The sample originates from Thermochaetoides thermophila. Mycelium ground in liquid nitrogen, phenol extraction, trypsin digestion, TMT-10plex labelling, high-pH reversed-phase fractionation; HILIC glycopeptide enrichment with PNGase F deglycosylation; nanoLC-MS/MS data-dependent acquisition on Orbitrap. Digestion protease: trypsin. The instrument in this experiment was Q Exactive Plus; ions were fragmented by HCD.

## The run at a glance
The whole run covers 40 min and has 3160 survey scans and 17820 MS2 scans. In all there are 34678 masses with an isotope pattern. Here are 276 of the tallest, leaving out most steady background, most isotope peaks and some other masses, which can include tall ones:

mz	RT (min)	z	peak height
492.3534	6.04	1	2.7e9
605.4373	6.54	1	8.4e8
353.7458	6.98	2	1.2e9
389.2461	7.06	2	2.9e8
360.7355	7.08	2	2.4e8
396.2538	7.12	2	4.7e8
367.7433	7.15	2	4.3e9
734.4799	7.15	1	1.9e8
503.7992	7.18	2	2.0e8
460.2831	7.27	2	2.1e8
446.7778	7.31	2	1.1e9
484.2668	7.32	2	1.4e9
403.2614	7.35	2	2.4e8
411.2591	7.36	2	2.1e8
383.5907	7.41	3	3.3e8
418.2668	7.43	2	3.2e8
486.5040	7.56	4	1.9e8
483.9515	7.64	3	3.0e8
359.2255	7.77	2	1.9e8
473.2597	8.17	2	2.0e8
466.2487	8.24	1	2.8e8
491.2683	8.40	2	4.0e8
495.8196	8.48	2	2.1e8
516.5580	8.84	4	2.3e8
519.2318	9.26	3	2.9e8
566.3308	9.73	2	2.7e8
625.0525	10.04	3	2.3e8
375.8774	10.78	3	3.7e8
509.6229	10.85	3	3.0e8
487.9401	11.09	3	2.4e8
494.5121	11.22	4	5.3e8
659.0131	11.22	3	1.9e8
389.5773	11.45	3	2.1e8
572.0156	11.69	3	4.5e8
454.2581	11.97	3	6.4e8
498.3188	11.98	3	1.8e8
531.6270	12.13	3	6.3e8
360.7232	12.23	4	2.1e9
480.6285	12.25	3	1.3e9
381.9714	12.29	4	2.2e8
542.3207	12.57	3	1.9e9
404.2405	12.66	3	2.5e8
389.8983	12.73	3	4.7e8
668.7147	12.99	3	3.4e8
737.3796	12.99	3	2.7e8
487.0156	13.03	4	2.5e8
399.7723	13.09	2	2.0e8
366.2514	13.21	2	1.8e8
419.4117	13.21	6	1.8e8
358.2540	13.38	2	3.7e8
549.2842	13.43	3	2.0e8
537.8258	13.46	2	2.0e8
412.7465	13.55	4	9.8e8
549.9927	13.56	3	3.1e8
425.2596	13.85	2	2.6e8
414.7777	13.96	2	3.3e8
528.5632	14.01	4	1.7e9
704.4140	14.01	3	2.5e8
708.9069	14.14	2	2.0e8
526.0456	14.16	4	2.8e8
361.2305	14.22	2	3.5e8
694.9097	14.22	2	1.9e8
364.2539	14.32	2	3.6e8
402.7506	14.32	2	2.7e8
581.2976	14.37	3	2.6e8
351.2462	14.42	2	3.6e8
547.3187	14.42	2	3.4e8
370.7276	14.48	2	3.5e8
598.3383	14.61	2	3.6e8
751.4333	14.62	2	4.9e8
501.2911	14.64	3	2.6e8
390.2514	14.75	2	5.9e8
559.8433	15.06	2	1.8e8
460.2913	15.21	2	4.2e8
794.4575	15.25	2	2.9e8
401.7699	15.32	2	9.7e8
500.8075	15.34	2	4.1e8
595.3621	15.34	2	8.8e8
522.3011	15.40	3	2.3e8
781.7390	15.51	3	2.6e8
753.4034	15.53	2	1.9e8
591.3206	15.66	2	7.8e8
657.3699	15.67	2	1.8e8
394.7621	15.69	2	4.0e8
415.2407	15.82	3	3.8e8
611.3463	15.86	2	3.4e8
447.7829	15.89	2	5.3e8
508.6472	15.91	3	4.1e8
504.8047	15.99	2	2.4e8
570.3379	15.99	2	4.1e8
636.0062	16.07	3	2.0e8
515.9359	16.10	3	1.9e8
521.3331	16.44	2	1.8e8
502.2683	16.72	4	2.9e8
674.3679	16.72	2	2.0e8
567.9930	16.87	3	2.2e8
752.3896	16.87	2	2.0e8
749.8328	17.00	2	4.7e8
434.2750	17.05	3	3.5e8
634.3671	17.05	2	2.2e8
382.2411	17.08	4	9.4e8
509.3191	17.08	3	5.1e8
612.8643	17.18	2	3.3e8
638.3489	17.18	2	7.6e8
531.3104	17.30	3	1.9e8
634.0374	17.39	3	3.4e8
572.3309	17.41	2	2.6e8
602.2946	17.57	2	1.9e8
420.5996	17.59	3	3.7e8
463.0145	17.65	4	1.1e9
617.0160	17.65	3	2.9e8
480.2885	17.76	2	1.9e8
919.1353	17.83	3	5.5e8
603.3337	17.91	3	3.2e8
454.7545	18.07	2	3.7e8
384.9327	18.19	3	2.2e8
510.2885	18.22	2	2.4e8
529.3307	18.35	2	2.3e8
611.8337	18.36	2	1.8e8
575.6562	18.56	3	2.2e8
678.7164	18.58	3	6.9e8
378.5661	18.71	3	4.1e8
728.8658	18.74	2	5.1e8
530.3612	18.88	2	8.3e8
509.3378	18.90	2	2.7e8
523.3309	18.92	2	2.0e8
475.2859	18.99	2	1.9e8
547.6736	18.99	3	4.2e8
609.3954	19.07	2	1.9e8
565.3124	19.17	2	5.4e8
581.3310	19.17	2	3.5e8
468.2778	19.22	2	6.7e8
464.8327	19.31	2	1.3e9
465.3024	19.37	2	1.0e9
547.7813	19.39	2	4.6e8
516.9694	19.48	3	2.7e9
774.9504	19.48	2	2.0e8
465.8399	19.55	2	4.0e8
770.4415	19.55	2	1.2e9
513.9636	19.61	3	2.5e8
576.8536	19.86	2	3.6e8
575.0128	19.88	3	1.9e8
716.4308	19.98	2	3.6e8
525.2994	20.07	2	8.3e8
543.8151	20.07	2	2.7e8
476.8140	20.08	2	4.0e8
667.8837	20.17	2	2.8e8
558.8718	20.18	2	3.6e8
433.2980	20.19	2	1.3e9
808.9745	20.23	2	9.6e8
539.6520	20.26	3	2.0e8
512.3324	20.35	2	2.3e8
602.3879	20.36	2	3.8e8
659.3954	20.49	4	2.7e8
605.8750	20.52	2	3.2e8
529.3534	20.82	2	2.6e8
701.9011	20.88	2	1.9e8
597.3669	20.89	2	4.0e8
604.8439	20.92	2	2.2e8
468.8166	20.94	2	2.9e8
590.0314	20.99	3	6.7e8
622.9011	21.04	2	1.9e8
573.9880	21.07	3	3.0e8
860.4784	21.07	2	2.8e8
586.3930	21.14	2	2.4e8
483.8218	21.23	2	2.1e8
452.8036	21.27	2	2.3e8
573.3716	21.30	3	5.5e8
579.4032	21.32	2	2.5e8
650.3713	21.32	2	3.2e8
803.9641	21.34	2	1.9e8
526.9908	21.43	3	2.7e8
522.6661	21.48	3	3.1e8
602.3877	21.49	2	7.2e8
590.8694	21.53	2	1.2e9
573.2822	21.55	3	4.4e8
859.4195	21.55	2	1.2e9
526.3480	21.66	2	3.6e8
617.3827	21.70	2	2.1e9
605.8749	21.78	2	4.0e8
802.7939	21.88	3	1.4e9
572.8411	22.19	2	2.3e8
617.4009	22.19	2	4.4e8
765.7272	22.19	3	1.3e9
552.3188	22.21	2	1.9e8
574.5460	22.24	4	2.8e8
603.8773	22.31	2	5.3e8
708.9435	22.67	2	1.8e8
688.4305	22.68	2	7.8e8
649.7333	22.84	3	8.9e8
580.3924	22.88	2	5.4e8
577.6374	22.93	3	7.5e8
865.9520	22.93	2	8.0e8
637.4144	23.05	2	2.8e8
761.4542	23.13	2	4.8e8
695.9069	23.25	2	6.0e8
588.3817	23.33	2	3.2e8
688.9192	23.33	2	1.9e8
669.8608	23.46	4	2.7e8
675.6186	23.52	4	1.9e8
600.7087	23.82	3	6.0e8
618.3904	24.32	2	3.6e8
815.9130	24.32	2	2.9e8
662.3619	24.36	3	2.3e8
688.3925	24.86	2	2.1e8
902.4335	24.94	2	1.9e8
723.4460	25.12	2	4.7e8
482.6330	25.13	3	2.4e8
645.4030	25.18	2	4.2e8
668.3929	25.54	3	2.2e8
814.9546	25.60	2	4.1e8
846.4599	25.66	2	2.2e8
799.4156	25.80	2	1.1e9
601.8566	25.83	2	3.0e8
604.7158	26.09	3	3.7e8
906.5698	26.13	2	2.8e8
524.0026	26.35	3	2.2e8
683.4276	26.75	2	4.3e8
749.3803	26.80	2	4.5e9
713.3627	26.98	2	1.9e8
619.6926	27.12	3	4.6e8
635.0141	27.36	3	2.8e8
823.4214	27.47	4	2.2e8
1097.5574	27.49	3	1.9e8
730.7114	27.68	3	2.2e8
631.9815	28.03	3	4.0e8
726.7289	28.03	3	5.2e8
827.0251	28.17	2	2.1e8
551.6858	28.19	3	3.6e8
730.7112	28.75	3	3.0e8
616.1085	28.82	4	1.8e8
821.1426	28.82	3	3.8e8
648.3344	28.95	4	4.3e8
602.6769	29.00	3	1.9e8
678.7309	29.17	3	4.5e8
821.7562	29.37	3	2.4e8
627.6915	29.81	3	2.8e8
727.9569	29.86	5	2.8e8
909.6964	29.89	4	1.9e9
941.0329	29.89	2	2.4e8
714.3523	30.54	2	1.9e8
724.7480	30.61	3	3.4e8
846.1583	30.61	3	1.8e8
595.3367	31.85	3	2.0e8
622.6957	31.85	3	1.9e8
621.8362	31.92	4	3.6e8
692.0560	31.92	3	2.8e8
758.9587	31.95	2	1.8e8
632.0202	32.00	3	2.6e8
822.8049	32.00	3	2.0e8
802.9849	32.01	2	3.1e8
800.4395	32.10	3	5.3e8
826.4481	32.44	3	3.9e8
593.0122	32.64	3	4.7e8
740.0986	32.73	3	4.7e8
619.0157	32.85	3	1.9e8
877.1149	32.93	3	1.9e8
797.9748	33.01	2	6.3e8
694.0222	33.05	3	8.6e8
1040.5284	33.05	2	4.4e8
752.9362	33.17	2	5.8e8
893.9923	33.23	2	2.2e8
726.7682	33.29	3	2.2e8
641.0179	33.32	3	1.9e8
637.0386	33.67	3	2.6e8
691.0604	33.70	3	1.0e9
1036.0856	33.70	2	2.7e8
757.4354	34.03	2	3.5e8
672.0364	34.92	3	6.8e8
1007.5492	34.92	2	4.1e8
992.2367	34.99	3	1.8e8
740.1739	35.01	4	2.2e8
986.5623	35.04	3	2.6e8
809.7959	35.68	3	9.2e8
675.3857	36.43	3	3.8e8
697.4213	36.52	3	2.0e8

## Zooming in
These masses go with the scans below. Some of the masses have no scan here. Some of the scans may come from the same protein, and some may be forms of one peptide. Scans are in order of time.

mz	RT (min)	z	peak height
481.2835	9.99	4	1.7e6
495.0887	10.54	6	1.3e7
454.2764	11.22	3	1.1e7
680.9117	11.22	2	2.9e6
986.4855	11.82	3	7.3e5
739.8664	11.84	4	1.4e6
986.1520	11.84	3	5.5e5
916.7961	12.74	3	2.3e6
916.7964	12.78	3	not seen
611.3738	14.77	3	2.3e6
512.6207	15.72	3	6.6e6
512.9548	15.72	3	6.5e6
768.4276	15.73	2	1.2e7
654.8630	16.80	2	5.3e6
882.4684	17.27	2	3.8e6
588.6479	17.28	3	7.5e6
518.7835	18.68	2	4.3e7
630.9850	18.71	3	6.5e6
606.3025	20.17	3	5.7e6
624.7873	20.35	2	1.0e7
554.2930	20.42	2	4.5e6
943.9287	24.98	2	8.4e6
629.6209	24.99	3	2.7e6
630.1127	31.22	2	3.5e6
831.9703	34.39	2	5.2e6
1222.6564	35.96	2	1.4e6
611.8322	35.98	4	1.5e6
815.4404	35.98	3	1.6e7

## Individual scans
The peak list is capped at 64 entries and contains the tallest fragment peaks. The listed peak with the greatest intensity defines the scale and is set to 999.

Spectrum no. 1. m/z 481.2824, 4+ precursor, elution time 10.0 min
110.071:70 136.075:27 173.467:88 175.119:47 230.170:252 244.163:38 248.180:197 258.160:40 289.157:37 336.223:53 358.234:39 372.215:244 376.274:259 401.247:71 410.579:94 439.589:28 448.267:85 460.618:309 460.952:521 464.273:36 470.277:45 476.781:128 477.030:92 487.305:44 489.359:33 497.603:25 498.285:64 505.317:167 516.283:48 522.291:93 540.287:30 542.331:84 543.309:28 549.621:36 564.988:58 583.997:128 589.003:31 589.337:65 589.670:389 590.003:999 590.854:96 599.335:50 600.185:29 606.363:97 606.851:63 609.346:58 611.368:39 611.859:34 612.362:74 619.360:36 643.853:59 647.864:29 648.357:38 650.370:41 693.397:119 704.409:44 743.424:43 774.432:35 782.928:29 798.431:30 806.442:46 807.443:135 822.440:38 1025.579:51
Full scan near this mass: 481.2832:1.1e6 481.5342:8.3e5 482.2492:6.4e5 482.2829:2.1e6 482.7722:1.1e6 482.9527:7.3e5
Putative IDs: {"[+229.1629]-RELDK[+229.1629]ESTEK[+229.1629]": 0.99}
Fragment ions:
376.274,y1 +K[+229.1629]
505.317,y2 +E
606.363,y3 +T
693.397,y4 +S
822.440,y5 +E
647.864,y7 2+ +DK[+229.1629]
704.409,y8 2+ +L
258.160,b2 2+ +[+229.1629]-RE
743.424,b4 +LD
372.215,b4 2+
410.579,b6 3+ +K[+229.1629]E
439.589,b7 3+ +S
516.283,b9 3+ +TE
487.305,y2-H2O
589.337,y3-NH3
498.285,b2-NH3
611.368,b3-NH3
542.331,b5-NH3 2+
606.851,b6-NH3 2+
650.370,b7-NH3 2+
476.781,precursor-H2O 4+
477.030,precursor-NH3 4+
230.170,whole tag

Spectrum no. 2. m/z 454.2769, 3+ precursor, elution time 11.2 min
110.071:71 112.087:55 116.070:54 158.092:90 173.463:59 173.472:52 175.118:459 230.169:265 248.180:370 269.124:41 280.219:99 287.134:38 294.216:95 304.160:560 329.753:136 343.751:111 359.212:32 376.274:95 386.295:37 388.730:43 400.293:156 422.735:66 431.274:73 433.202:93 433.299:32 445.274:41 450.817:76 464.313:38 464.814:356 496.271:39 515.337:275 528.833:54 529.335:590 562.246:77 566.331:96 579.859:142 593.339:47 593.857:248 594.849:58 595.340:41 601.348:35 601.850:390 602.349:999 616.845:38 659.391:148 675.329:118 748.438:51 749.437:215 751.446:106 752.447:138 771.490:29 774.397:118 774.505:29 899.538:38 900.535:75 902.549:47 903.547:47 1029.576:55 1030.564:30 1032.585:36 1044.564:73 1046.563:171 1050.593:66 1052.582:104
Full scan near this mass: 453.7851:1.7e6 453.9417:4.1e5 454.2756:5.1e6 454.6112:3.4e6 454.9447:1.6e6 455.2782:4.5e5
Putative IDs: {"[+229.1629]-K[+229.1629]VLEEER": 0.99}
Fragment ions:
175.118,y1 +R
304.160,y2 +E
433.202,y3 +E
562.246,y4 +E
675.329,y5 +L
774.397,y6 +V
294.216,b1 2+ +[+229.1629]-K[+229.1629]
343.751,b2 2+ +V
400.293,b3 2+ +L
464.814,b4 2+ +E
529.335,b5 2+ +E
593.857,b6 2+ +E
158.092,y1-NH3
287.134,y2-NH3
112.087,R-NH3 immonium
230.169,whole tag

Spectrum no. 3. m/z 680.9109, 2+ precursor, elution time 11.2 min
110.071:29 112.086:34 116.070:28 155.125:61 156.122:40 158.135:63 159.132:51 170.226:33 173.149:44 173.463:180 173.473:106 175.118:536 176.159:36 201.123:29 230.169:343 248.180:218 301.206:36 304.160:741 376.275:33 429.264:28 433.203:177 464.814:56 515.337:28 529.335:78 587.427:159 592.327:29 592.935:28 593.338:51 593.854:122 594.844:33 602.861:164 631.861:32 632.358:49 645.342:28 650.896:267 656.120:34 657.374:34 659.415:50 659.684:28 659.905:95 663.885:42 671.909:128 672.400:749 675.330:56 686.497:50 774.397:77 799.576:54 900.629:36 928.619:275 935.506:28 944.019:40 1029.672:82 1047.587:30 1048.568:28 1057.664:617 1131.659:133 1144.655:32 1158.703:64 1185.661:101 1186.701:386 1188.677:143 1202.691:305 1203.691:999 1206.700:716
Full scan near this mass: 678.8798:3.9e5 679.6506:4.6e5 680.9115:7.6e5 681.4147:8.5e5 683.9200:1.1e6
The same neutral mass as scan 2, at another charge and at about the same time. The peaks in common include that scan's b4 2+, b5 2+, b6 2+, y1, y2, y3, y5 and y6.
Putative IDs: {"[+229.1629]-K[+229.1629]VLEEER": 0.99}
Fragment ions:
175.118,y1 +R
304.160,y2 +E
433.203,y3 +E
675.330,y5 +LE
774.397,y6 +V
587.427,b1 +[+229.1629]-K[+229.1629]
686.497,b2 +V
799.576,b3 +L
928.619,b4 +E
464.814,b4 2+
1057.664,b5 +E
529.335,b5 2+
1186.701,b6 +E
593.854,b6 2+
900.629,a4
1029.672,a5
1158.703,a6
671.909,precursor-H2O 2+
672.400,precursor-NH3 2+
112.086,R-NH3 immonium
230.169,whole tag

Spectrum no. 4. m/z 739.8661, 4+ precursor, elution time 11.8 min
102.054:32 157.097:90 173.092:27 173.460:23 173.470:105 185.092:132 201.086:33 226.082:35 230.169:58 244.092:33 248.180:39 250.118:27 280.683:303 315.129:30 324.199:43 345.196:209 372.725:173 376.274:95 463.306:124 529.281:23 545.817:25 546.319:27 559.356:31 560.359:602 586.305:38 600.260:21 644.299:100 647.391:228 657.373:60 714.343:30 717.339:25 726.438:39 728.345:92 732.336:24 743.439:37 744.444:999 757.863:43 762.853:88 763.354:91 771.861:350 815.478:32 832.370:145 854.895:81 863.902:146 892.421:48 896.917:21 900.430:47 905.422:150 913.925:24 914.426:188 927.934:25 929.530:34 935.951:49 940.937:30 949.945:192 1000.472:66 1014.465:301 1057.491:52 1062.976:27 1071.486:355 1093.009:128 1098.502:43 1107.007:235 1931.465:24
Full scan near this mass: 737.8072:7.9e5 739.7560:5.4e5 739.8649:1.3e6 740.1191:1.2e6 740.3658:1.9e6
Putative IDs: {"[+229.1629]-DPSGMDGNQRPASPSTAENAPSPSK[+229.1629]": 0.99}
Fragment ions:
376.274,y1 +K[+229.1629]
463.306,y2 +S
560.359,y3 +P
280.683,y3 2+
647.391,y4 +S
324.199,y4 2+
744.444,y5 +P
372.725,y5 2+
815.478,y6 +A
929.530,y7 +N
345.196,b1 +[+229.1629]-D
529.281,b3 +PS
586.305,b4 +G
717.339,b5 +M
832.370,b6 +D
644.299,b10 2+
728.345,b12 2+ +PA
771.861,b13 2+ +S
863.902,b15 2+ +PS
914.426,b16 2+ +T
949.945,b17 2+ +A
1014.465,b18 2+ +E
1071.486,b19 2+ +N
1107.007,b20 2+ +A
726.438,y5-H2O
762.853,b13-H2O 2+
854.895,b15-H2O 2+
905.422,b16-H2O 2+
940.937,b17-H2O 2+
1062.976,b19-NH3 2+
1098.502,b20-NH3 2+
157.097,int. PS-CO
173.092,int. TA
185.092,int. PS
201.086,int. AE
226.082,int. EN-H2O
244.092,int. EN
315.129,int. AEN
600.260,int. PSTAEN
102.054,E immonium
230.169,whole tag
763.354,b13-H2O 2+ 13C

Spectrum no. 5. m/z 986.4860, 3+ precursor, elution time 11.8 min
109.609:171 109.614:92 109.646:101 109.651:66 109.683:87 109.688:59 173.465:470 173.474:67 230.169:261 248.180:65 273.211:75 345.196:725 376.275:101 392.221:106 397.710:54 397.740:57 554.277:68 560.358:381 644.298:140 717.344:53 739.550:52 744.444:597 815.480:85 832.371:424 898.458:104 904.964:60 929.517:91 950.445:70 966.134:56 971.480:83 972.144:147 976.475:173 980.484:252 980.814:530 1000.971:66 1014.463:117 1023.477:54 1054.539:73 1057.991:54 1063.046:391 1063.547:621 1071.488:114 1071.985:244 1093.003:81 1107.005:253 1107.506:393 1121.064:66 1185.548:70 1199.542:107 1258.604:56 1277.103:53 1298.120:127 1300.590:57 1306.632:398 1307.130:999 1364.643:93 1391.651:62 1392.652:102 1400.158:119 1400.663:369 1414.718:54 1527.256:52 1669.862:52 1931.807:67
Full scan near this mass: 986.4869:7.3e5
Putative IDs: {"[+229.1629]-DPSGMDGNQRPASPSTAENAPSPSK[+229.1629] selected as M+1": 0.90}
Fragment ions:
376.275,y1 +K[+229.1629]
560.358,y3 +PS
744.444,y5 +PS
815.480,y6 +A
929.517,y7 +N
1414.718,y12
1669.862,y15 +PAS
1063.046,y19 2+
1306.632,y24 2+
345.196,b1 +[+229.1629]-D
717.344,b5
832.371,b6 +D
644.298,b10 2+
1014.463,b18 2+
1071.488,b19 2+ +N
1107.005,b20 2+ +A
904.964,y16-NH3 2+
1054.539,y19-NH3 2+
1298.120,y24-NH3 2+
980.484,precursor-NH3 3+
230.169,whole tag
980.814,precursor-NH3 3+ 13C
1063.547,y19 2+ 13C
1071.985,b19 2+ 13C
1107.506,b20 2+ 13C
1307.130,y24 2+ 13C

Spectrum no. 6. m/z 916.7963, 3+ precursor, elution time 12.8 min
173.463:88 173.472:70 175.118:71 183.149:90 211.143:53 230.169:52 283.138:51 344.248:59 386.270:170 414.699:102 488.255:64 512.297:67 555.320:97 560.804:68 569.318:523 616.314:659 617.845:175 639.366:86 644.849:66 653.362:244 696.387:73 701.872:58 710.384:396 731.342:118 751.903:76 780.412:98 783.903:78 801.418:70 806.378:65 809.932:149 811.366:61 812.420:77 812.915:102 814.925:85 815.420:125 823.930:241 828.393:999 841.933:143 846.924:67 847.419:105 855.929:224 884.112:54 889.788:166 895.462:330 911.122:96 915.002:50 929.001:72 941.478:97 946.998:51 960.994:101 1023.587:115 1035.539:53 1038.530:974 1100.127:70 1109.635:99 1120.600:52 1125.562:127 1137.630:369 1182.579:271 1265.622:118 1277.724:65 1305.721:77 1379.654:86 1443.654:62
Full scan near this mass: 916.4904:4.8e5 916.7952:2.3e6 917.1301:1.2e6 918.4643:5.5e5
Putative IDs: {"[+229.1629]-RPGQQLNNPANM[+15.9949]GSPLPDGAGQQR": 0.99}
Fragment ions:
175.118,y1 +R
488.255,y4 +GQQ
616.314,y6 +GA
731.342,y7 +D
828.393,y8 +P
414.699,y8 2+
941.478,y9 +L
1038.530,y10 +P
1125.562,y11 +S
1182.579,y12 +G
1443.654,y14 +NM[+15.9949]
806.378,y16 2+ +PA
386.270,b1 +[+229.1629]-R
1023.587,b7
512.297,b7 2+
1137.630,b8 +N
569.318,b8 2+
617.845,b9 2+ +P
1305.721,b10 +A
653.362,b10 2+
710.384,b11 2+ +N
783.903,b12 2+ +M[+15.9949]
855.929,b14 2+ +GS
960.994,b16 2+ +PL
811.366,y8-NH3
1265.622,y13-CH4SO
1379.654,y14-CH4SO
1120.600,b8-NH3
560.804,b8-NH3 2+
644.849,b10-NH3 2+
701.872,b11-NH3 2+
846.924,b14-H2O 2+
847.419,b14-NH3 2+
1109.635,a8
1277.724,a10
895.462,precursor-CH4SO 3+
911.122,precursor-NH3 3+
183.149,int. PL-CO
211.143,int. PL
283.138,int. PGQ
230.169,whole tag

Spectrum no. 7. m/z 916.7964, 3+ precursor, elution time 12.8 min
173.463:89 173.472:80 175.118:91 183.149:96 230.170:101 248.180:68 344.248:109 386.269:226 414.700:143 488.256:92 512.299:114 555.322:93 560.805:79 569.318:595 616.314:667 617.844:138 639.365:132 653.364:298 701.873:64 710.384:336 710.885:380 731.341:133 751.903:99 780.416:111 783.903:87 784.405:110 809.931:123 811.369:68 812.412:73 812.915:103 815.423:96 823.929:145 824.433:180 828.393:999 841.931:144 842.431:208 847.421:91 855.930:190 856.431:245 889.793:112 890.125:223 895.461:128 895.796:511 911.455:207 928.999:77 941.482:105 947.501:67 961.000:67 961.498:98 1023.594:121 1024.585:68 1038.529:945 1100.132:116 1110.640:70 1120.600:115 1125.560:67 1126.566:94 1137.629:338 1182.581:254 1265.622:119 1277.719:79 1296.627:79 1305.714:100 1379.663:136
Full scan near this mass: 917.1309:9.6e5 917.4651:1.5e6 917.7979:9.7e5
The same precursor as scan 6 and at about the same time. Shared peaks include scan 6's y6, y7, y8, y8 2+, y9, y10, y11 and y12.
Putative IDs: {"[+229.1629]-RPGQQLNNPANM[+15.9949]GSPLPDGAGQQR": 0.99}
Fragment ions:
175.118,y1 +R
488.256,y4 +GQQ
616.314,y6 +GA
731.341,y7 +D
828.393,y8 +P
414.700,y8 2+
941.482,y9 +L
1038.529,y10 +P
1125.560,y11 +S
1182.581,y12 +G
386.269,b1 +[+229.1629]-R
1023.594,b7
512.299,b7 2+
1137.629,b8 +N
569.318,b8 2+
617.844,b9 2+ +P
1305.714,b10 +A
653.364,b10 2+
710.384,b11 2+ +N
783.903,b12 2+ +M[+15.9949]
812.412,b13 2+ +G
855.930,b14 2+ +S
961.000,b16 2+ +PL
811.369,y8-NH3
1265.622,y13-CH4SO
1379.663,y14-CH4SO
1120.600,b8-NH3
560.805,b8-NH3 2+
701.873,b11-NH3 2+
847.421,b14-NH3 2+
1277.719,a10
895.461,precursor-CH4SO 3+
230.170,whole tag
710.885,b11 2+ 13C
784.405,b12 2+ 13C
812.915,b13 2+ 13C
856.431,b14 2+ 13C
961.498,b16 2+ 13C

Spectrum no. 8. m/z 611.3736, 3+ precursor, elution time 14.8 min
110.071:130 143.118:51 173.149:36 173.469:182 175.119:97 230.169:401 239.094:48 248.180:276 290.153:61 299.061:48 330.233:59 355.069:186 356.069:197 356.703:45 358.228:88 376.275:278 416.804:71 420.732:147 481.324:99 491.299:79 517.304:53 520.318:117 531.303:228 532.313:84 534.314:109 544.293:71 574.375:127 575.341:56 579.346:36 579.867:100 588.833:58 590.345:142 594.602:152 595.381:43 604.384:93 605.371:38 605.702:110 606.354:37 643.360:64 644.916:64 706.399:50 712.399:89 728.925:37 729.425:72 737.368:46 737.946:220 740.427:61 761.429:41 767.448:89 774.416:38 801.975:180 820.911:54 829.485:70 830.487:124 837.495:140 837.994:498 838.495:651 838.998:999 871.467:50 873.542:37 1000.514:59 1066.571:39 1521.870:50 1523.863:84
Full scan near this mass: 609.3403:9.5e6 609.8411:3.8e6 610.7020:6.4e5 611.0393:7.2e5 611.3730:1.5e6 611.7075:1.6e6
Putative IDs: {"[+229.1629]-QGQ[+0.9840]VVEEVK[+229.1629]K[+229.1629]": 0.95}
Fragment ions:
376.275,y1 +K[+229.1629]
416.804,y3 2+ +VK[+229.1629]
481.324,y4 2+ +E
595.381,y6 2+ +VE
644.916,y7 2+ +V
737.946,y9 2+ +GQ[+0.9840]
358.228,b1 +[+229.1629]-Q
544.293,b3 +GQ[+0.9840]
643.360,b4 +V
871.467,b6 +VE
1000.514,b7 +E
728.925,b9 2+ +VK[+229.1629]
330.233,a1
605.371,precursor-H2O 3+
605.702,precursor-NH3 3+
230.169,whole tag

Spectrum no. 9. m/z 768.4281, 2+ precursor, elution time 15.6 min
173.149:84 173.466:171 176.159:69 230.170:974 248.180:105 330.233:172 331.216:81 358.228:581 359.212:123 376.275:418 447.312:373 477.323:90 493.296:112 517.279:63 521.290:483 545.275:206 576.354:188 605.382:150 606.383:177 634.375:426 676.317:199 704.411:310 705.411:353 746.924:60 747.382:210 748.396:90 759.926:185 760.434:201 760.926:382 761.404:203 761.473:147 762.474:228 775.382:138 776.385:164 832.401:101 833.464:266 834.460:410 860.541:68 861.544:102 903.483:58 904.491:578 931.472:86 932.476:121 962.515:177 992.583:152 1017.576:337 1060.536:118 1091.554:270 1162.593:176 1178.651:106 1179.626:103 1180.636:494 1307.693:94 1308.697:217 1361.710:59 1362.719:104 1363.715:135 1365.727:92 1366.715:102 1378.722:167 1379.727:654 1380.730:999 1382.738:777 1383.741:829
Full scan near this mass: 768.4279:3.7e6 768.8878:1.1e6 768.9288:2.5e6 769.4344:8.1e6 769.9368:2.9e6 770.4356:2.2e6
Putative IDs: {"[+229.1629]-EGEMVGVQTK[+229.1629]": 0.90}
Fragment ions:
376.275,y1 +K[+229.1629]
477.323,y2 +T
605.382,y3 +Q
761.473,y5 +GV
860.541,y6 +V
359.212,b1 +[+229.1629]-E
545.275,b3 +GE
676.317,b4 +M
775.382,b5 +V
832.401,b6 +G
931.472,b7 +V
331.216,a1
517.279,a3
903.483,a7
230.170,whole tag

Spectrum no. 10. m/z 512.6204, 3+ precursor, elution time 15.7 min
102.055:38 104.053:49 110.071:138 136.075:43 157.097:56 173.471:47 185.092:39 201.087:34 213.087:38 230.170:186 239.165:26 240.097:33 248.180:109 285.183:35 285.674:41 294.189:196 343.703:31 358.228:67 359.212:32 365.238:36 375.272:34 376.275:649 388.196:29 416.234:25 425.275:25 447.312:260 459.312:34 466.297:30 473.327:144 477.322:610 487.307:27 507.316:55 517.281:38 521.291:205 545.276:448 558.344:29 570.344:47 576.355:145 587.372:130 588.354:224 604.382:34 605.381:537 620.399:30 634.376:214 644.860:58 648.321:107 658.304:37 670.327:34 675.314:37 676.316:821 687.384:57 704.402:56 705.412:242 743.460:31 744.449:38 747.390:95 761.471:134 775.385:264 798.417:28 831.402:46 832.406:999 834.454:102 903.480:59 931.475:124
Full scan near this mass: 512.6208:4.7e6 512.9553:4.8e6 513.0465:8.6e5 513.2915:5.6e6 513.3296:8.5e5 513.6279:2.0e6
Same neutral mass as scan 9, at another charge and at about the same time. The peaks in common include that scan's b4, b5, b6, b7, y1, y2, y3 and y5.
Putative IDs: {"[+229.1629]-EGEMVGVQTK[+229.1629]": 0.99}
Fragment ions:
376.275,y1 +K[+229.1629]
477.322,y2 +T
239.165,y2 2+
605.381,y3 +Q
761.471,y5 +GV
359.212,b1 +[+229.1629]-E
416.234,b2 +G
545.276,b3 +E
676.316,b4 +M
775.385,b5 +V
832.406,b6 +G
931.475,b7 +V
459.312,y2-H2O
587.372,y3-H2O
588.354,y3-NH3
294.189,y3-H2O 2+
743.460,y5-H2O
744.449,y5-NH3
658.304,b4-H2O
517.281,a3
648.321,a4
747.390,a5
903.480,a7
157.097,int. VG
102.055,E immonium
104.053,M immonium
230.170,whole tag

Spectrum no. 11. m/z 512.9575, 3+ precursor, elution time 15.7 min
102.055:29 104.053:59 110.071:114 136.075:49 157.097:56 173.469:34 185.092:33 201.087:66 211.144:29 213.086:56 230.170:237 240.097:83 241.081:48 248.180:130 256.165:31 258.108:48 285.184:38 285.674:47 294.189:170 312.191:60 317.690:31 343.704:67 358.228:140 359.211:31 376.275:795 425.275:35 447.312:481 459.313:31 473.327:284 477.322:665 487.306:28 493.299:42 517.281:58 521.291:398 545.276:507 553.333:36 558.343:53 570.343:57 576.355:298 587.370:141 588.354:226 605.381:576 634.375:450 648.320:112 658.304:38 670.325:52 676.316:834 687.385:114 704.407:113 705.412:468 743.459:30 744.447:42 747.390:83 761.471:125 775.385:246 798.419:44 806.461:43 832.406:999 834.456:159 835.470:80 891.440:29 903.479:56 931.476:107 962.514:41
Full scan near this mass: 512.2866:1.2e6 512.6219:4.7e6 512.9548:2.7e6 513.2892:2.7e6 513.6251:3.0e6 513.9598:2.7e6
Putative IDs: {"[+229.1629]-EGEMVGVQTK[+229.1629] selected as M+1": 0.99}
Fragment ions:
376.275,y1 +K[+229.1629]
477.322,y2 +T
605.381,y3 +Q
761.471,y5 +GV
359.211,b1 +[+229.1629]-E
545.276,b3 +GE
676.316,b4 +M
775.385,b5 +V
832.406,b6 +G
931.476,b7 +V
459.313,y2-H2O
587.370,y3-H2O
588.354,y3-NH3
294.189,y3-H2O 2+
743.459,y5-H2O
744.447,y5-NH3
658.304,b4-H2O
517.281,a3
648.320,a4
747.390,a5
903.479,a7
157.097,int. VG
256.165,int. VGV
102.055,E immonium
104.053,M immonium
230.170,whole tag

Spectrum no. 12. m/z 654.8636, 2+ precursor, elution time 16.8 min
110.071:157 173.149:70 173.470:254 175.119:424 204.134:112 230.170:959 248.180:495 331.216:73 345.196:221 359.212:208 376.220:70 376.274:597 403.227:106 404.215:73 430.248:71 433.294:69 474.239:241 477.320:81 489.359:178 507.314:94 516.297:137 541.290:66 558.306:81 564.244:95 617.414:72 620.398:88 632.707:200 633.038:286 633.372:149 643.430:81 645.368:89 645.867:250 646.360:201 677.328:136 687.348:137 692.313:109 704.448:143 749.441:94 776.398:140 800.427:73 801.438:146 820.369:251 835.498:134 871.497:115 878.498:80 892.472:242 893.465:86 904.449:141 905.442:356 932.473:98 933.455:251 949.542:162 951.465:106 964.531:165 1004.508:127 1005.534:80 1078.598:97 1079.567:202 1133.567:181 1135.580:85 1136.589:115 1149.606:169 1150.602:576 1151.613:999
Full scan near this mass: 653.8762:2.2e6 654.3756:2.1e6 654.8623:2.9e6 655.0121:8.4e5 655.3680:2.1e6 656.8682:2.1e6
Putative IDs: {"[+229.1629]-DEMSQLK[+229.1629]": 0.99}
Fragment ions:
376.274,y1 +K[+229.1629]
489.359,y2 +L
617.414,y3 +Q
704.448,y4 +S
964.531,y6 +EM
345.196,b1 +[+229.1629]-D
474.239,b2 +E
692.313,b4 +MS
820.369,b5 +Q
933.455,b6 +L
230.170,whole tag

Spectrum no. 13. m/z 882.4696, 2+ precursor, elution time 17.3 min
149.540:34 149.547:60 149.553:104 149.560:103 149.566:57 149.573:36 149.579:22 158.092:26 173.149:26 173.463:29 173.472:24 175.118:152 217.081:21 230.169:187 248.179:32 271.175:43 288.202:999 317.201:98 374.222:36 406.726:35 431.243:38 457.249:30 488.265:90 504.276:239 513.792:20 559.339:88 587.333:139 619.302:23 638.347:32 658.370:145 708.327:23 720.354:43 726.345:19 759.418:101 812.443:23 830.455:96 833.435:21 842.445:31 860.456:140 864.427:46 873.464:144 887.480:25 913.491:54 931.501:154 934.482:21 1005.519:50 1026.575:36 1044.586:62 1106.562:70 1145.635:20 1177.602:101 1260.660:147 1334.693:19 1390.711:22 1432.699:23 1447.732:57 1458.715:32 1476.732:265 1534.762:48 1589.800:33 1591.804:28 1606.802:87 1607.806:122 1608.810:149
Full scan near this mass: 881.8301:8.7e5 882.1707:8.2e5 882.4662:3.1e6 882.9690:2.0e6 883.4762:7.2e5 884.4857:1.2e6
Putative IDs: {"[+229.1629]-SGGGVATATITDTDIR": 0.99}
Fragment ions:
175.118,y1 +R
288.202,y2 +I
504.276,y4 +TD
619.302,y5 +D
720.354,y6 +T
833.435,y7 +I
934.482,y8 +T
1005.519,y9 +A
1106.562,y10 +T
1177.602,y11 +A
1390.711,y14 +GGV
1447.732,y15 +G
317.201,b1 +[+229.1629]-S
374.222,b2 +G
431.243,b3 +G
488.265,b4 +G
587.333,b5 +V
658.370,b6 +A
759.418,b7 +T
830.455,b8 +A
931.501,b9 +T
1044.586,b10 +I
1145.635,b11 +T
1260.660,b12 +D
1476.732,b14 +TD
158.092,y1-NH3
271.175,y2-NH3
812.443,b8-H2O
913.491,b9-H2O
1026.575,b10-H2O
1458.715,b14-H2O
559.339,a5
873.464,precursor-H2O 2+
217.081,int. TD
230.169,whole tag

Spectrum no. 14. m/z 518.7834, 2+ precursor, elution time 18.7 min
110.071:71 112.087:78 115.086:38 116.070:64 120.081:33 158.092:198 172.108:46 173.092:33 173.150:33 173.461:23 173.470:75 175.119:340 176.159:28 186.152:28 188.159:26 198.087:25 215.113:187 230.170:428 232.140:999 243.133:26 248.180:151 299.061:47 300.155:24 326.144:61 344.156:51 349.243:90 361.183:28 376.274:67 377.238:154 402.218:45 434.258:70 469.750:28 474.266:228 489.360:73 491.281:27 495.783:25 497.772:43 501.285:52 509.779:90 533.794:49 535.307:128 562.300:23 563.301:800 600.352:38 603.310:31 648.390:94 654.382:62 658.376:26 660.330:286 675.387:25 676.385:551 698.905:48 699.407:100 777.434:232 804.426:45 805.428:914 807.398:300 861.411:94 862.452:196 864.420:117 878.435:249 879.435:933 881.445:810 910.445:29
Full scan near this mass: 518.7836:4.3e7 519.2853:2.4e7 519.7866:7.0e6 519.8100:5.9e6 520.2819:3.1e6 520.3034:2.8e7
Putative IDs: {"[+229.1629]-FGELEGR": 0.99}
Fragment ions:
175.119,y1 +R
232.140,y2 +G
361.183,y3 +E
474.266,y4 +L
603.310,y5 +E
660.330,y6 +G
377.238,b1 +[+229.1629]-F
434.258,b2 +G
563.301,b3 +E
676.385,b4 +L
805.428,b5 +E
862.452,b6 +G
158.092,y1-NH3
215.113,y2-NH3
344.156,y3-NH3
658.376,b4-H2O
349.243,a1
535.307,a3
648.390,a4
777.434,a5
509.779,precursor-H2O 2+
243.133,int. EL
300.155,int. GEL
112.087,R-NH3 immonium
120.081,F immonium
230.170,whole tag

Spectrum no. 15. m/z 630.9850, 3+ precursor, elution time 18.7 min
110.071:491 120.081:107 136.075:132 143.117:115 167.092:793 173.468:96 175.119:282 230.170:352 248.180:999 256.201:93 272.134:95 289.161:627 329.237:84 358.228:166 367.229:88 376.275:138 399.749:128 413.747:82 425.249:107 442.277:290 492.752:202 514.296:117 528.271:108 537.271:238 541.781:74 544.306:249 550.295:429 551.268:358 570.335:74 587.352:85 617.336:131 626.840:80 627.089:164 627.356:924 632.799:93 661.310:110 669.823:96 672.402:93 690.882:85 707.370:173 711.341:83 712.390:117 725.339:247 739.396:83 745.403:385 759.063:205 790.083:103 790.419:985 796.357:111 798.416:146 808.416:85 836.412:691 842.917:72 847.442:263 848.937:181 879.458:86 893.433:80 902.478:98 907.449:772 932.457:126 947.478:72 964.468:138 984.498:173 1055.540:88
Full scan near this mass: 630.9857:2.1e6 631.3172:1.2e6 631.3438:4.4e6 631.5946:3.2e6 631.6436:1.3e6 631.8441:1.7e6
Putative IDs: {"[+229.1629]-QWYEAH[+57.0215]YGQPLGR": 0.90}
Fragment ions:
175.119,y1 +R
442.277,y4 +PLG
570.335,y5 +Q
627.356,y6 +G
790.419,y7 +Y
984.498,y8 +H[+57.0215]
492.752,y8 2+
1055.540,y9 +A
528.271,y9 2+
358.228,b1 +[+229.1629]-Q
544.306,b2 +W
707.370,b3 +Y
836.412,b4 +E
907.449,b5 +A
551.268,b6 2+ +H[+57.0215]
632.799,b7 2+ +Y
661.310,b8 2+ +G
725.339,b9 2+ +Q
425.249,y4-NH3
808.416,a4
879.458,a5
110.071,H immonium
136.075,Y immonium
230.170,whole tag

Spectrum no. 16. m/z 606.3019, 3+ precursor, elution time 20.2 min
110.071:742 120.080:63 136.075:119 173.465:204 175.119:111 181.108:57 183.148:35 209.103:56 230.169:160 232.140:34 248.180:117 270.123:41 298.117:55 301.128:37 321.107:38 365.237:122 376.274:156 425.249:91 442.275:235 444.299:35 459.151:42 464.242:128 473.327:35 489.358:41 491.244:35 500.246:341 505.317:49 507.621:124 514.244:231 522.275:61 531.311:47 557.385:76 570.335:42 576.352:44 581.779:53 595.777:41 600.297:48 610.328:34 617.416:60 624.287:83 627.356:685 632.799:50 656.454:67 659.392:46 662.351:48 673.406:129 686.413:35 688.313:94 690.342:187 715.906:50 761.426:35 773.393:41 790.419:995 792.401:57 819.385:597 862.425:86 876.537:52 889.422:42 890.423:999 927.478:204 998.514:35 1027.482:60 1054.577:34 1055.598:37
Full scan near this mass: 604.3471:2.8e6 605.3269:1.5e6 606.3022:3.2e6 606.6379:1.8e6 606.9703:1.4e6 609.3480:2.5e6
Relative to scan 15, the neutral mass is about 74.05 Da lighter. Recurring here: that scan's y1, y4, y5, y6 and y7. Shifted by that mass, divided by the ion's charge: scan 15's b6 2+ to 514.244, b7 2+ to 595.777, b8 2+ to 624.287, b9 2+ to 688.313.
Putative IDs: {"[+229.1629]-Q[-17.0265]WYEAHYGQPLGR": 0.70}
Fragment ions:
175.119,y1 +R
232.140,y2 +G
442.275,y4 +PL
570.335,y5 +Q
627.356,y6 +G
790.419,y7 +Y
927.478,y8 +H
464.242,y8 2+
998.514,y9 +A
690.342,b3 +[+229.1629]-Q[-17.0265]WY
819.385,b4 +E
890.423,b5 +A
1027.482,b6 +H
514.244,b6 2+
595.777,b7 2+ +Y
624.287,b8 2+ +G
688.313,b9 2+ +Q
425.249,y4-NH3
610.328,y6-NH3
773.393,y7-NH3
491.244,y9-NH3 2+
662.351,a3
862.425,a5
600.297,precursor-H2O 3+
181.108,int. AH-CO
209.103,int. AH
301.128,int. HY
110.071,H immonium
136.075,Y immonium
230.169,whole tag

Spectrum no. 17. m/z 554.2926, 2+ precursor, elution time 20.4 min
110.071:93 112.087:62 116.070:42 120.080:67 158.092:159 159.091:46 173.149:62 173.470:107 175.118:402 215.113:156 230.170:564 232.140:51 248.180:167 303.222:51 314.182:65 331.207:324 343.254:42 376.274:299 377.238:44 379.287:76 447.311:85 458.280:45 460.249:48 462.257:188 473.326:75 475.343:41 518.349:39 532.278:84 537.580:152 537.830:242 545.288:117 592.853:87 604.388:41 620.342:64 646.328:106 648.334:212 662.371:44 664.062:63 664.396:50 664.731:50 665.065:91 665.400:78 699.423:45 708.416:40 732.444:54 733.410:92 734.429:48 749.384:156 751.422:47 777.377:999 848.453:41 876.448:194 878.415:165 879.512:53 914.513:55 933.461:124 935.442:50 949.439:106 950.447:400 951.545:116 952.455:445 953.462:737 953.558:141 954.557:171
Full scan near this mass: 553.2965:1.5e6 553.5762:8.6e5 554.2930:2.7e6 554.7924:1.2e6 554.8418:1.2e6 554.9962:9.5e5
Putative IDs: {"[+229.1629]-TMWEVGR": 0.99}
Fragment ions:
175.118,y1 +R
232.140,y2 +G
331.207,y3 +V
460.249,y4 +E
646.328,y5 +W
462.257,b2 +[+229.1629]-TM
648.334,b3 +W
777.377,b4 +E
876.448,b5 +V
933.461,b6 +G
158.092,y1-NH3
215.113,y2-NH3
314.182,y3-NH3
303.222,a1
620.342,a3
749.384,a4
848.453,a5
545.288,precursor-H2O 2+
112.087,R-NH3 immonium
159.091,W immonium
230.170,whole tag

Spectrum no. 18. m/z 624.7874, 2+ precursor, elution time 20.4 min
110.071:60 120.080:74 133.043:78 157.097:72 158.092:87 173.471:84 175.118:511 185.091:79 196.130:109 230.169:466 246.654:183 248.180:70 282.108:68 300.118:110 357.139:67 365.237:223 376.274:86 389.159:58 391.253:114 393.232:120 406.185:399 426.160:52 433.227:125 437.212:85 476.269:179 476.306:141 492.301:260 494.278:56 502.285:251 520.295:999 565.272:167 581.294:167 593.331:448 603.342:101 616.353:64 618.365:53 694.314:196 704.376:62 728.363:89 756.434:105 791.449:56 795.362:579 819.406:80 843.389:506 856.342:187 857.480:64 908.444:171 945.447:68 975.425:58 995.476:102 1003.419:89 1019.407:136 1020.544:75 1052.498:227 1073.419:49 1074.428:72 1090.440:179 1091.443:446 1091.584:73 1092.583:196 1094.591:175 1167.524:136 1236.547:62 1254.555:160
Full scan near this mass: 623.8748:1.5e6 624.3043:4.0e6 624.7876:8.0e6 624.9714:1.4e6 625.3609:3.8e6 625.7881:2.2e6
Putative IDs: {"[+229.1629]-YGMFDC[+57.0215]AR": 0.99}
Fragment ions:
175.118,y1 +R
406.185,y3 +C[+57.0215]A
856.342,y7
393.232,b1 +[+229.1629]-Y
581.294,b3 +GM
728.363,b4 +F
843.389,b5 +D
1003.419,b6 +C[+57.0215]
158.092,y1-NH3
389.159,y3-NH3
365.237,a1
975.425,a6
120.080,F immonium
133.043,C(cam) immonium
230.169,whole tag

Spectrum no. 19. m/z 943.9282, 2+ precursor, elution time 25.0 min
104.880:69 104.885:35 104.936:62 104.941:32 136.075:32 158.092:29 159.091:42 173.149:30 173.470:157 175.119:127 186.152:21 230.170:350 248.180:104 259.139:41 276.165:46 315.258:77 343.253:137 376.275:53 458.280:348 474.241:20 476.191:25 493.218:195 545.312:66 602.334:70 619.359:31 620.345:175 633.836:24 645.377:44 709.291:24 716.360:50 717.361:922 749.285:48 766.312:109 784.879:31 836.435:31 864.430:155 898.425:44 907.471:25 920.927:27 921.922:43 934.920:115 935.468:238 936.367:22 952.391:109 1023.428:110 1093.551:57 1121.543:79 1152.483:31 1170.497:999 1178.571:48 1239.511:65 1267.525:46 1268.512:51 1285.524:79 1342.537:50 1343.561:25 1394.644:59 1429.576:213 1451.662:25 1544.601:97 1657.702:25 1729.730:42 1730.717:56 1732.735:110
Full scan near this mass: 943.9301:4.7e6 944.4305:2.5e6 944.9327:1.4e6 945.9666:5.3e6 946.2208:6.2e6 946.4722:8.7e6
Putative IDs: {"[+229.1629]-LDSGN[+0.9840]FAWGSEGC[+57.0215]TR": 0.99}
Fragment ions:
175.119,y1 +R
276.165,y2 +T
493.218,y4 +GC[+57.0215]
709.291,y6 +SE
766.312,y7 +G
952.391,y8 +W
1023.428,y9 +A
1170.497,y10 +F
1285.524,y11 +N[+0.9840]
1342.537,y12 +G
1429.576,y13 +S
1544.601,y14 +D
343.253,b1 +[+229.1629]-L
458.280,b2 +D
545.312,b3 +S
602.334,b4 +G
717.361,b5 +N[+0.9840]
864.430,b6 +F
935.468,b7 +A
1121.543,b8 +W
1178.571,b9 +G
1394.644,b11 +SE
1451.662,b12 +G
158.092,y1-NH3
259.139,y2-NH3
476.191,y4-NH3
749.285,y7-NH3
1152.483,y10-H2O
315.258,a1
836.435,a6
907.471,a7
1093.551,a8
934.920,precursor-H2O 2+
159.091,W immonium
230.170,whole tag

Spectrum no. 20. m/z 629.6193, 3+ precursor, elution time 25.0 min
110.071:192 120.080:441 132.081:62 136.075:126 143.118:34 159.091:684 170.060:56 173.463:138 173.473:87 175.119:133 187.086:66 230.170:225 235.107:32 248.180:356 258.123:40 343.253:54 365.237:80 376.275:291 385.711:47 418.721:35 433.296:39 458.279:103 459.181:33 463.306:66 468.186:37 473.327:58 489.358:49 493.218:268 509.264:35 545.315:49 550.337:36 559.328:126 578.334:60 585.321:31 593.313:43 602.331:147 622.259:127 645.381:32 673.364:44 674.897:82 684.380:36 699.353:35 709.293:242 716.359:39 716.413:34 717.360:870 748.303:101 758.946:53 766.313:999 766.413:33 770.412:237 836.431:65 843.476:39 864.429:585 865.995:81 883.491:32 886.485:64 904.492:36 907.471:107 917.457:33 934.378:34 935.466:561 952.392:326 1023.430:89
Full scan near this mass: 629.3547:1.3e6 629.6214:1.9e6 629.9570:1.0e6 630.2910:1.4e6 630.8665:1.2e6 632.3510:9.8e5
Same neutral mass as scan 19, in a different charge state and at about the same time. Shared peaks include that scan's b6, b7, y1, y4, y6, y7, y8 and y9.
Putative IDs: {"[+229.1629]-LDSGN[+0.9840]FAWGSEGC[+57.0215]TR": 0.99}
Fragment ions:
175.119,y1 +R
493.218,y4 +GC[+57.0215]T
622.259,y5 +E
709.293,y6 +S
766.313,y7 +G
952.392,y8 +W
1023.430,y9 +A
343.253,b1 +[+229.1629]-L
458.279,b2 +D
545.315,b3 +S
602.331,b4 +G
717.360,b5 +N[+0.9840]
864.429,b6 +F
935.466,b7 +A
748.303,y7-H2O
934.378,y8-H2O
468.186,y8-NH3 2+
699.353,b5-H2O
917.457,b7-H2O
836.431,a6
907.471,a7
258.123,int. AW
120.080,F immonium
159.091,W immonium
230.170,whole tag

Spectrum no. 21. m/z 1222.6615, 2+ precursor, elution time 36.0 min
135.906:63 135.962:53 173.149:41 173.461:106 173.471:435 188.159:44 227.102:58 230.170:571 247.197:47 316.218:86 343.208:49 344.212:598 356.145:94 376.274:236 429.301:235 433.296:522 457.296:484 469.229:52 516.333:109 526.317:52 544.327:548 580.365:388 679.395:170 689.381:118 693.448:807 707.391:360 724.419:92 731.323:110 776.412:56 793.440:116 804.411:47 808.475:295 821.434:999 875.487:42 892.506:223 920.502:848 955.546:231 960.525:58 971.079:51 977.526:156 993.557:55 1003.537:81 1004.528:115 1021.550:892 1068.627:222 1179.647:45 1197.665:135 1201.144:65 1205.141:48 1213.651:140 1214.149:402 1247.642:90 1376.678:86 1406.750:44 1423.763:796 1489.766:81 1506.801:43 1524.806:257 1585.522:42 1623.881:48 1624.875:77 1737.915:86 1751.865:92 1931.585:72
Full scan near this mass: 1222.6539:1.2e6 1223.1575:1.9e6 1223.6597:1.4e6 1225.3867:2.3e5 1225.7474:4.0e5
Putative IDs: {"[+229.1629]-NLSYNVTPEELFDLFGK[+229.1629]": 0.99}
Fragment ions:
376.274,y1 +K[+229.1629]
433.296,y2 +G
580.365,y3 +F
693.448,y4 +L
808.475,y5 +D
955.546,y6 +F
1068.627,y7 +L
1197.665,y8 +E
1423.763,y10 +PE
1524.806,y11 +T
1623.881,y12 +V
1737.915,y13 +N
344.212,b1 +[+229.1629]-N
457.296,b2 +L
544.327,b3 +S
707.391,b4 +Y
821.434,b5 +N
920.502,b6 +V
1021.550,b7 +T
1247.642,b9 +PE
1376.678,b10 +E
1489.766,b11 +L
1751.865,b13 +FD
1179.647,y8-H2O
1506.801,y11-H2O
526.317,b3-H2O
689.381,b4-H2O
804.411,b5-NH3
1003.537,b7-H2O
1004.528,b7-NH3
316.218,a1
429.301,a2
516.333,a3
679.395,a4
793.440,a5
892.506,a6
993.557,a7
1213.651,precursor-H2O 2+
1214.149,precursor-NH3 2+
227.102,int. PE
356.145,int. PEE
469.229,int. PEEL
731.323,int. PEELFD
230.170,whole tag
1624.875,y12 13C

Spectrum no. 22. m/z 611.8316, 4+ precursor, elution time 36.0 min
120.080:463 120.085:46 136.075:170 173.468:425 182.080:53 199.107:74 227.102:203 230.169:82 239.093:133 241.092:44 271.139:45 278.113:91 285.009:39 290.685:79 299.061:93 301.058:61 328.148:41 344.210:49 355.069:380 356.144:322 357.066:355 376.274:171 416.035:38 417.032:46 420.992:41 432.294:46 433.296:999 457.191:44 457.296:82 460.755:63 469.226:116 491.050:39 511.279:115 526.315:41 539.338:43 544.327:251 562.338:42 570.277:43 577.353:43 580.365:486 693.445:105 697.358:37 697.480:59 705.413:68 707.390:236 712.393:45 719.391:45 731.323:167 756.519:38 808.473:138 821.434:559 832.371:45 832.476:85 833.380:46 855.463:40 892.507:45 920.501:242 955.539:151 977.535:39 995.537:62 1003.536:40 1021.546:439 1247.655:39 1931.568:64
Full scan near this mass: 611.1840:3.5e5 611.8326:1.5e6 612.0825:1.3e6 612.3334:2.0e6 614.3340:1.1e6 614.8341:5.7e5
Same neutral mass as scan 21, in a different charge state and at about the same time. Shared peaks include that scan's b6, b7, y1, y2, y3, y4, y5 and y6.
Putative IDs: {"[+229.1629]-NLSYNVTPEELFDLFGK[+229.1629]": 0.99}
Fragment ions:
376.274,y1 +K[+229.1629]
433.296,y2 +G
580.365,y3 +F
290.685,y3 2+
693.445,y4 +L
808.473,y5 +D
955.539,y6 +F
344.210,b1 +[+229.1629]-N
457.296,b2 +L
544.327,b3 +S
707.390,b4 +Y
821.434,b5 +N
920.501,b6 +V
1021.546,b7 +T
526.315,b3-H2O
1003.536,b7-H2O
892.507,a6
199.107,int. TP
227.102,int. PE
278.113,int. YN
328.148,int. TPE
356.144,int. PEE
457.191,int. TPEE
469.226,int. PEEL
731.323,int. PEELFD
120.080,F immonium
136.075,Y immonium
230.169,whole tag

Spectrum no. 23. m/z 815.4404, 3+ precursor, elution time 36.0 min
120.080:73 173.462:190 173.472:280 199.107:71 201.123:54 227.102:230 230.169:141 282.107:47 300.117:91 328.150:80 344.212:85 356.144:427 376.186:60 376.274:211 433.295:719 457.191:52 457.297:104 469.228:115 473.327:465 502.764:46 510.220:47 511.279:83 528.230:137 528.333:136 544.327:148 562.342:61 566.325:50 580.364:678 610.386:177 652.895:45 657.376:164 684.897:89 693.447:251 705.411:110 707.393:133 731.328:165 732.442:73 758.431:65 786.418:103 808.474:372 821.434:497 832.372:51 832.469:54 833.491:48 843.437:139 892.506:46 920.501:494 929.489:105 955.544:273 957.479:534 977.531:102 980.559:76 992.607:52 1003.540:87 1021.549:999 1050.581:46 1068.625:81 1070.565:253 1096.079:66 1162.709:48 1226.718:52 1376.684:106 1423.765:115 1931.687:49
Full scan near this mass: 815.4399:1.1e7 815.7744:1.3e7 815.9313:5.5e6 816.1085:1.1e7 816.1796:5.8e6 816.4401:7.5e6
Same neutral mass as scan 22, at another charge and at about the same time. Recurring here: scan 22's b6, b7, y1, y2, y3, y4, y5 and y6.
Putative IDs: {"[+229.1629]-NLSYNVTPEELFDLFGK[+229.1629]": 0.99}
Fragment ions:
376.274,y1 +K[+229.1629]
433.295,y2 +G
580.364,y3 +F
693.447,y4 +L
808.474,y5 +D
955.544,y6 +F
1068.625,y7 +L
1423.765,y10 +PEE
344.212,b1 +[+229.1629]-N
457.297,b2 +L
544.327,b3 +S
707.393,b4 +Y
821.434,b5 +N
920.501,b6 +V
1021.549,b7 +T
1376.684,b10 +PEE
1003.540,b7-H2O
892.506,a6
199.107,int. TP
201.123,int. LS
227.102,int. PE
328.150,int. TPE
356.144,int. PEE
376.186,int. LFD
457.191,int. TPEE
469.228,int. PEEL
731.328,int. PEELFD
120.080,F immonium
230.169,whole tag
Further peaks fit a co-eluting peptide: [+229.1629]-NIAEEGNIPDSLDFFAAGLSM[+15.9949]IVHPK[+229.1629] (4+), giving y2 473.327, b3 528.333, y3 610.386, b4 657.376, b5 786.418, b6 843.437, b7 957.479, b8 1070.565

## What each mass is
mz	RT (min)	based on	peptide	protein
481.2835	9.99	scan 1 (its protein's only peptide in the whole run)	[+229.1629]-RELDK[+229.1629]ESTEK[+229.1629]	catechol O-methyltransferase (G0S7X6) (rests on one peptide)
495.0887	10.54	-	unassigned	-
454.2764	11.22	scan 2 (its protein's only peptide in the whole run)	[+229.1629]-K[+229.1629]VLEEER	DUF952 domain-containing protein (G0SDQ5) (rests on one peptide)
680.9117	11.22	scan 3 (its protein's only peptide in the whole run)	[+229.1629]-K[+229.1629]VLEEER	DUF952 domain-containing protein (G0SDQ5) (rests on one peptide)
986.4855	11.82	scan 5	[+229.1629]-DPSGMDGNQRPASPSTAENAPSPSK[+229.1629] selected as M+1	LisH domain-containing protein (G0S9V0)
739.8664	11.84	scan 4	[+229.1629]-DPSGMDGNQRPASPSTAENAPSPSK[+229.1629]	LisH domain-containing protein (G0S9V0)
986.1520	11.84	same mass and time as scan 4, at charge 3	[+229.1629]-DPSGMDGNQRPASPSTAENAPSPSK[+229.1629]	LisH domain-containing protein (G0S9V0)
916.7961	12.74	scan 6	[+229.1629]-RPGQQLNNPANM[+15.9949]GSPLPDGAGQQR	LisH domain-containing protein (G0S9V0)
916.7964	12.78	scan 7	[+229.1629]-RPGQQLNNPANM[+15.9949]GSPLPDGAGQQR	LisH domain-containing protein (G0S9V0)
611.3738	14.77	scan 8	[+229.1629]-QGQ[+0.9840]VVEEVK[+229.1629]K[+229.1629]	40S ribosomal protein S8 (G0RY45)
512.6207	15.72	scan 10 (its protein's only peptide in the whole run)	[+229.1629]-EGEMVGVQTK[+229.1629]	Mitochondrial fission 1 protein (G0S8I4) (rests on one peptide)
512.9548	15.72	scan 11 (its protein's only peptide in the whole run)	[+229.1629]-EGEMVGVQTK[+229.1629] selected as M+1	Mitochondrial fission 1 protein (G0S8I4) (rests on one peptide)
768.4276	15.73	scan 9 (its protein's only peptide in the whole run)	[+229.1629]-EGEMVGVQTK[+229.1629]	Mitochondrial fission 1 protein (G0S8I4) (rests on one peptide)
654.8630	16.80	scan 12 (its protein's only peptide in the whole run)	[+229.1629]-DEMSQLK[+229.1629]	Prefoldin subunit 4 (G0RYF0) (rests on one peptide)
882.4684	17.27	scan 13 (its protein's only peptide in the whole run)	[+229.1629]-SGGGVATATITDTDIR	DNA replication licensing factor MCM3 (G0S643) (rests on one peptide)
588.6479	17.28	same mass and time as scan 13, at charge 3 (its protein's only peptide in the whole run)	[+229.1629]-SGGGVATATITDTDIR	DNA replication licensing factor MCM3 (G0S643) (rests on one peptide)
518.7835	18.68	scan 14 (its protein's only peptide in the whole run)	[+229.1629]-FGELEGR	aspartyl aminopeptidase (G0SHL4) (rests on one peptide)
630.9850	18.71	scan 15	[+229.1629]-QWYEAH[+57.0215]YGQPLGR	40S ribosomal protein S8 (G0RY45)
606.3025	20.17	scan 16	[+229.1629]-Q[-17.0265]WYEAHYGQPLGR (uncertain)	40S ribosomal protein S8 (G0RY45), if the peptide is right
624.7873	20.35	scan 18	[+229.1629]-YGMFDC[+57.0215]AR	LisH domain-containing protein (G0S9V0)
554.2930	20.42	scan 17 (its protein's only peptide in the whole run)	[+229.1629]-TMWEVGR	PhoD-like phosphatase metallophosphatase domain-containing protein (G0SF85) (rests on one peptide)
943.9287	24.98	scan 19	[+229.1629]-LDSGN[+0.9840]FAWGSEGC[+57.0215]TR	40S ribosomal protein S8 (G0RY45)
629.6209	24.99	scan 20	[+229.1629]-LDSGN[+0.9840]FAWGSEGC[+57.0215]TR	40S ribosomal protein S8 (G0RY45)
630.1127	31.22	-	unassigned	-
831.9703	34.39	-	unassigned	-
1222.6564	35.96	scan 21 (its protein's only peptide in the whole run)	[+229.1629]-NLSYNVTPEELFDLFGK[+229.1629]	RRM domain-containing protein (G0SBR3) (rests on one peptide)
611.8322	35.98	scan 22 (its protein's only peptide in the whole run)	[+229.1629]-NLSYNVTPEELFDLFGK[+229.1629]	RRM domain-containing protein (G0SBR3) (rests on one peptide)
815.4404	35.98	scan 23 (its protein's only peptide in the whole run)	[+229.1629]-NLSYNVTPEELFDLFGK[+229.1629]	RRM domain-containing protein (G0SBR3) (rests on one peptide)

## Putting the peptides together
- Scans 4, 5, 6, 7 and 18: 3 peptides of LisH domain-containing protein (CTHT_0047260, G0S9V0, Chaetomium thermophilum). These scans cover residues 67-74, 246-270 and 502-525 of its 849 residues.
- Scans 8, 15, 19 and 20: 3 peptides of 40S ribosomal protein S8 (CTHT_0005360, G0RY45, Chaetomium thermophilum). These scans cover residues 60-74, 111-123 and 129-138 of its 202 residues. Scan 16 may belong here too.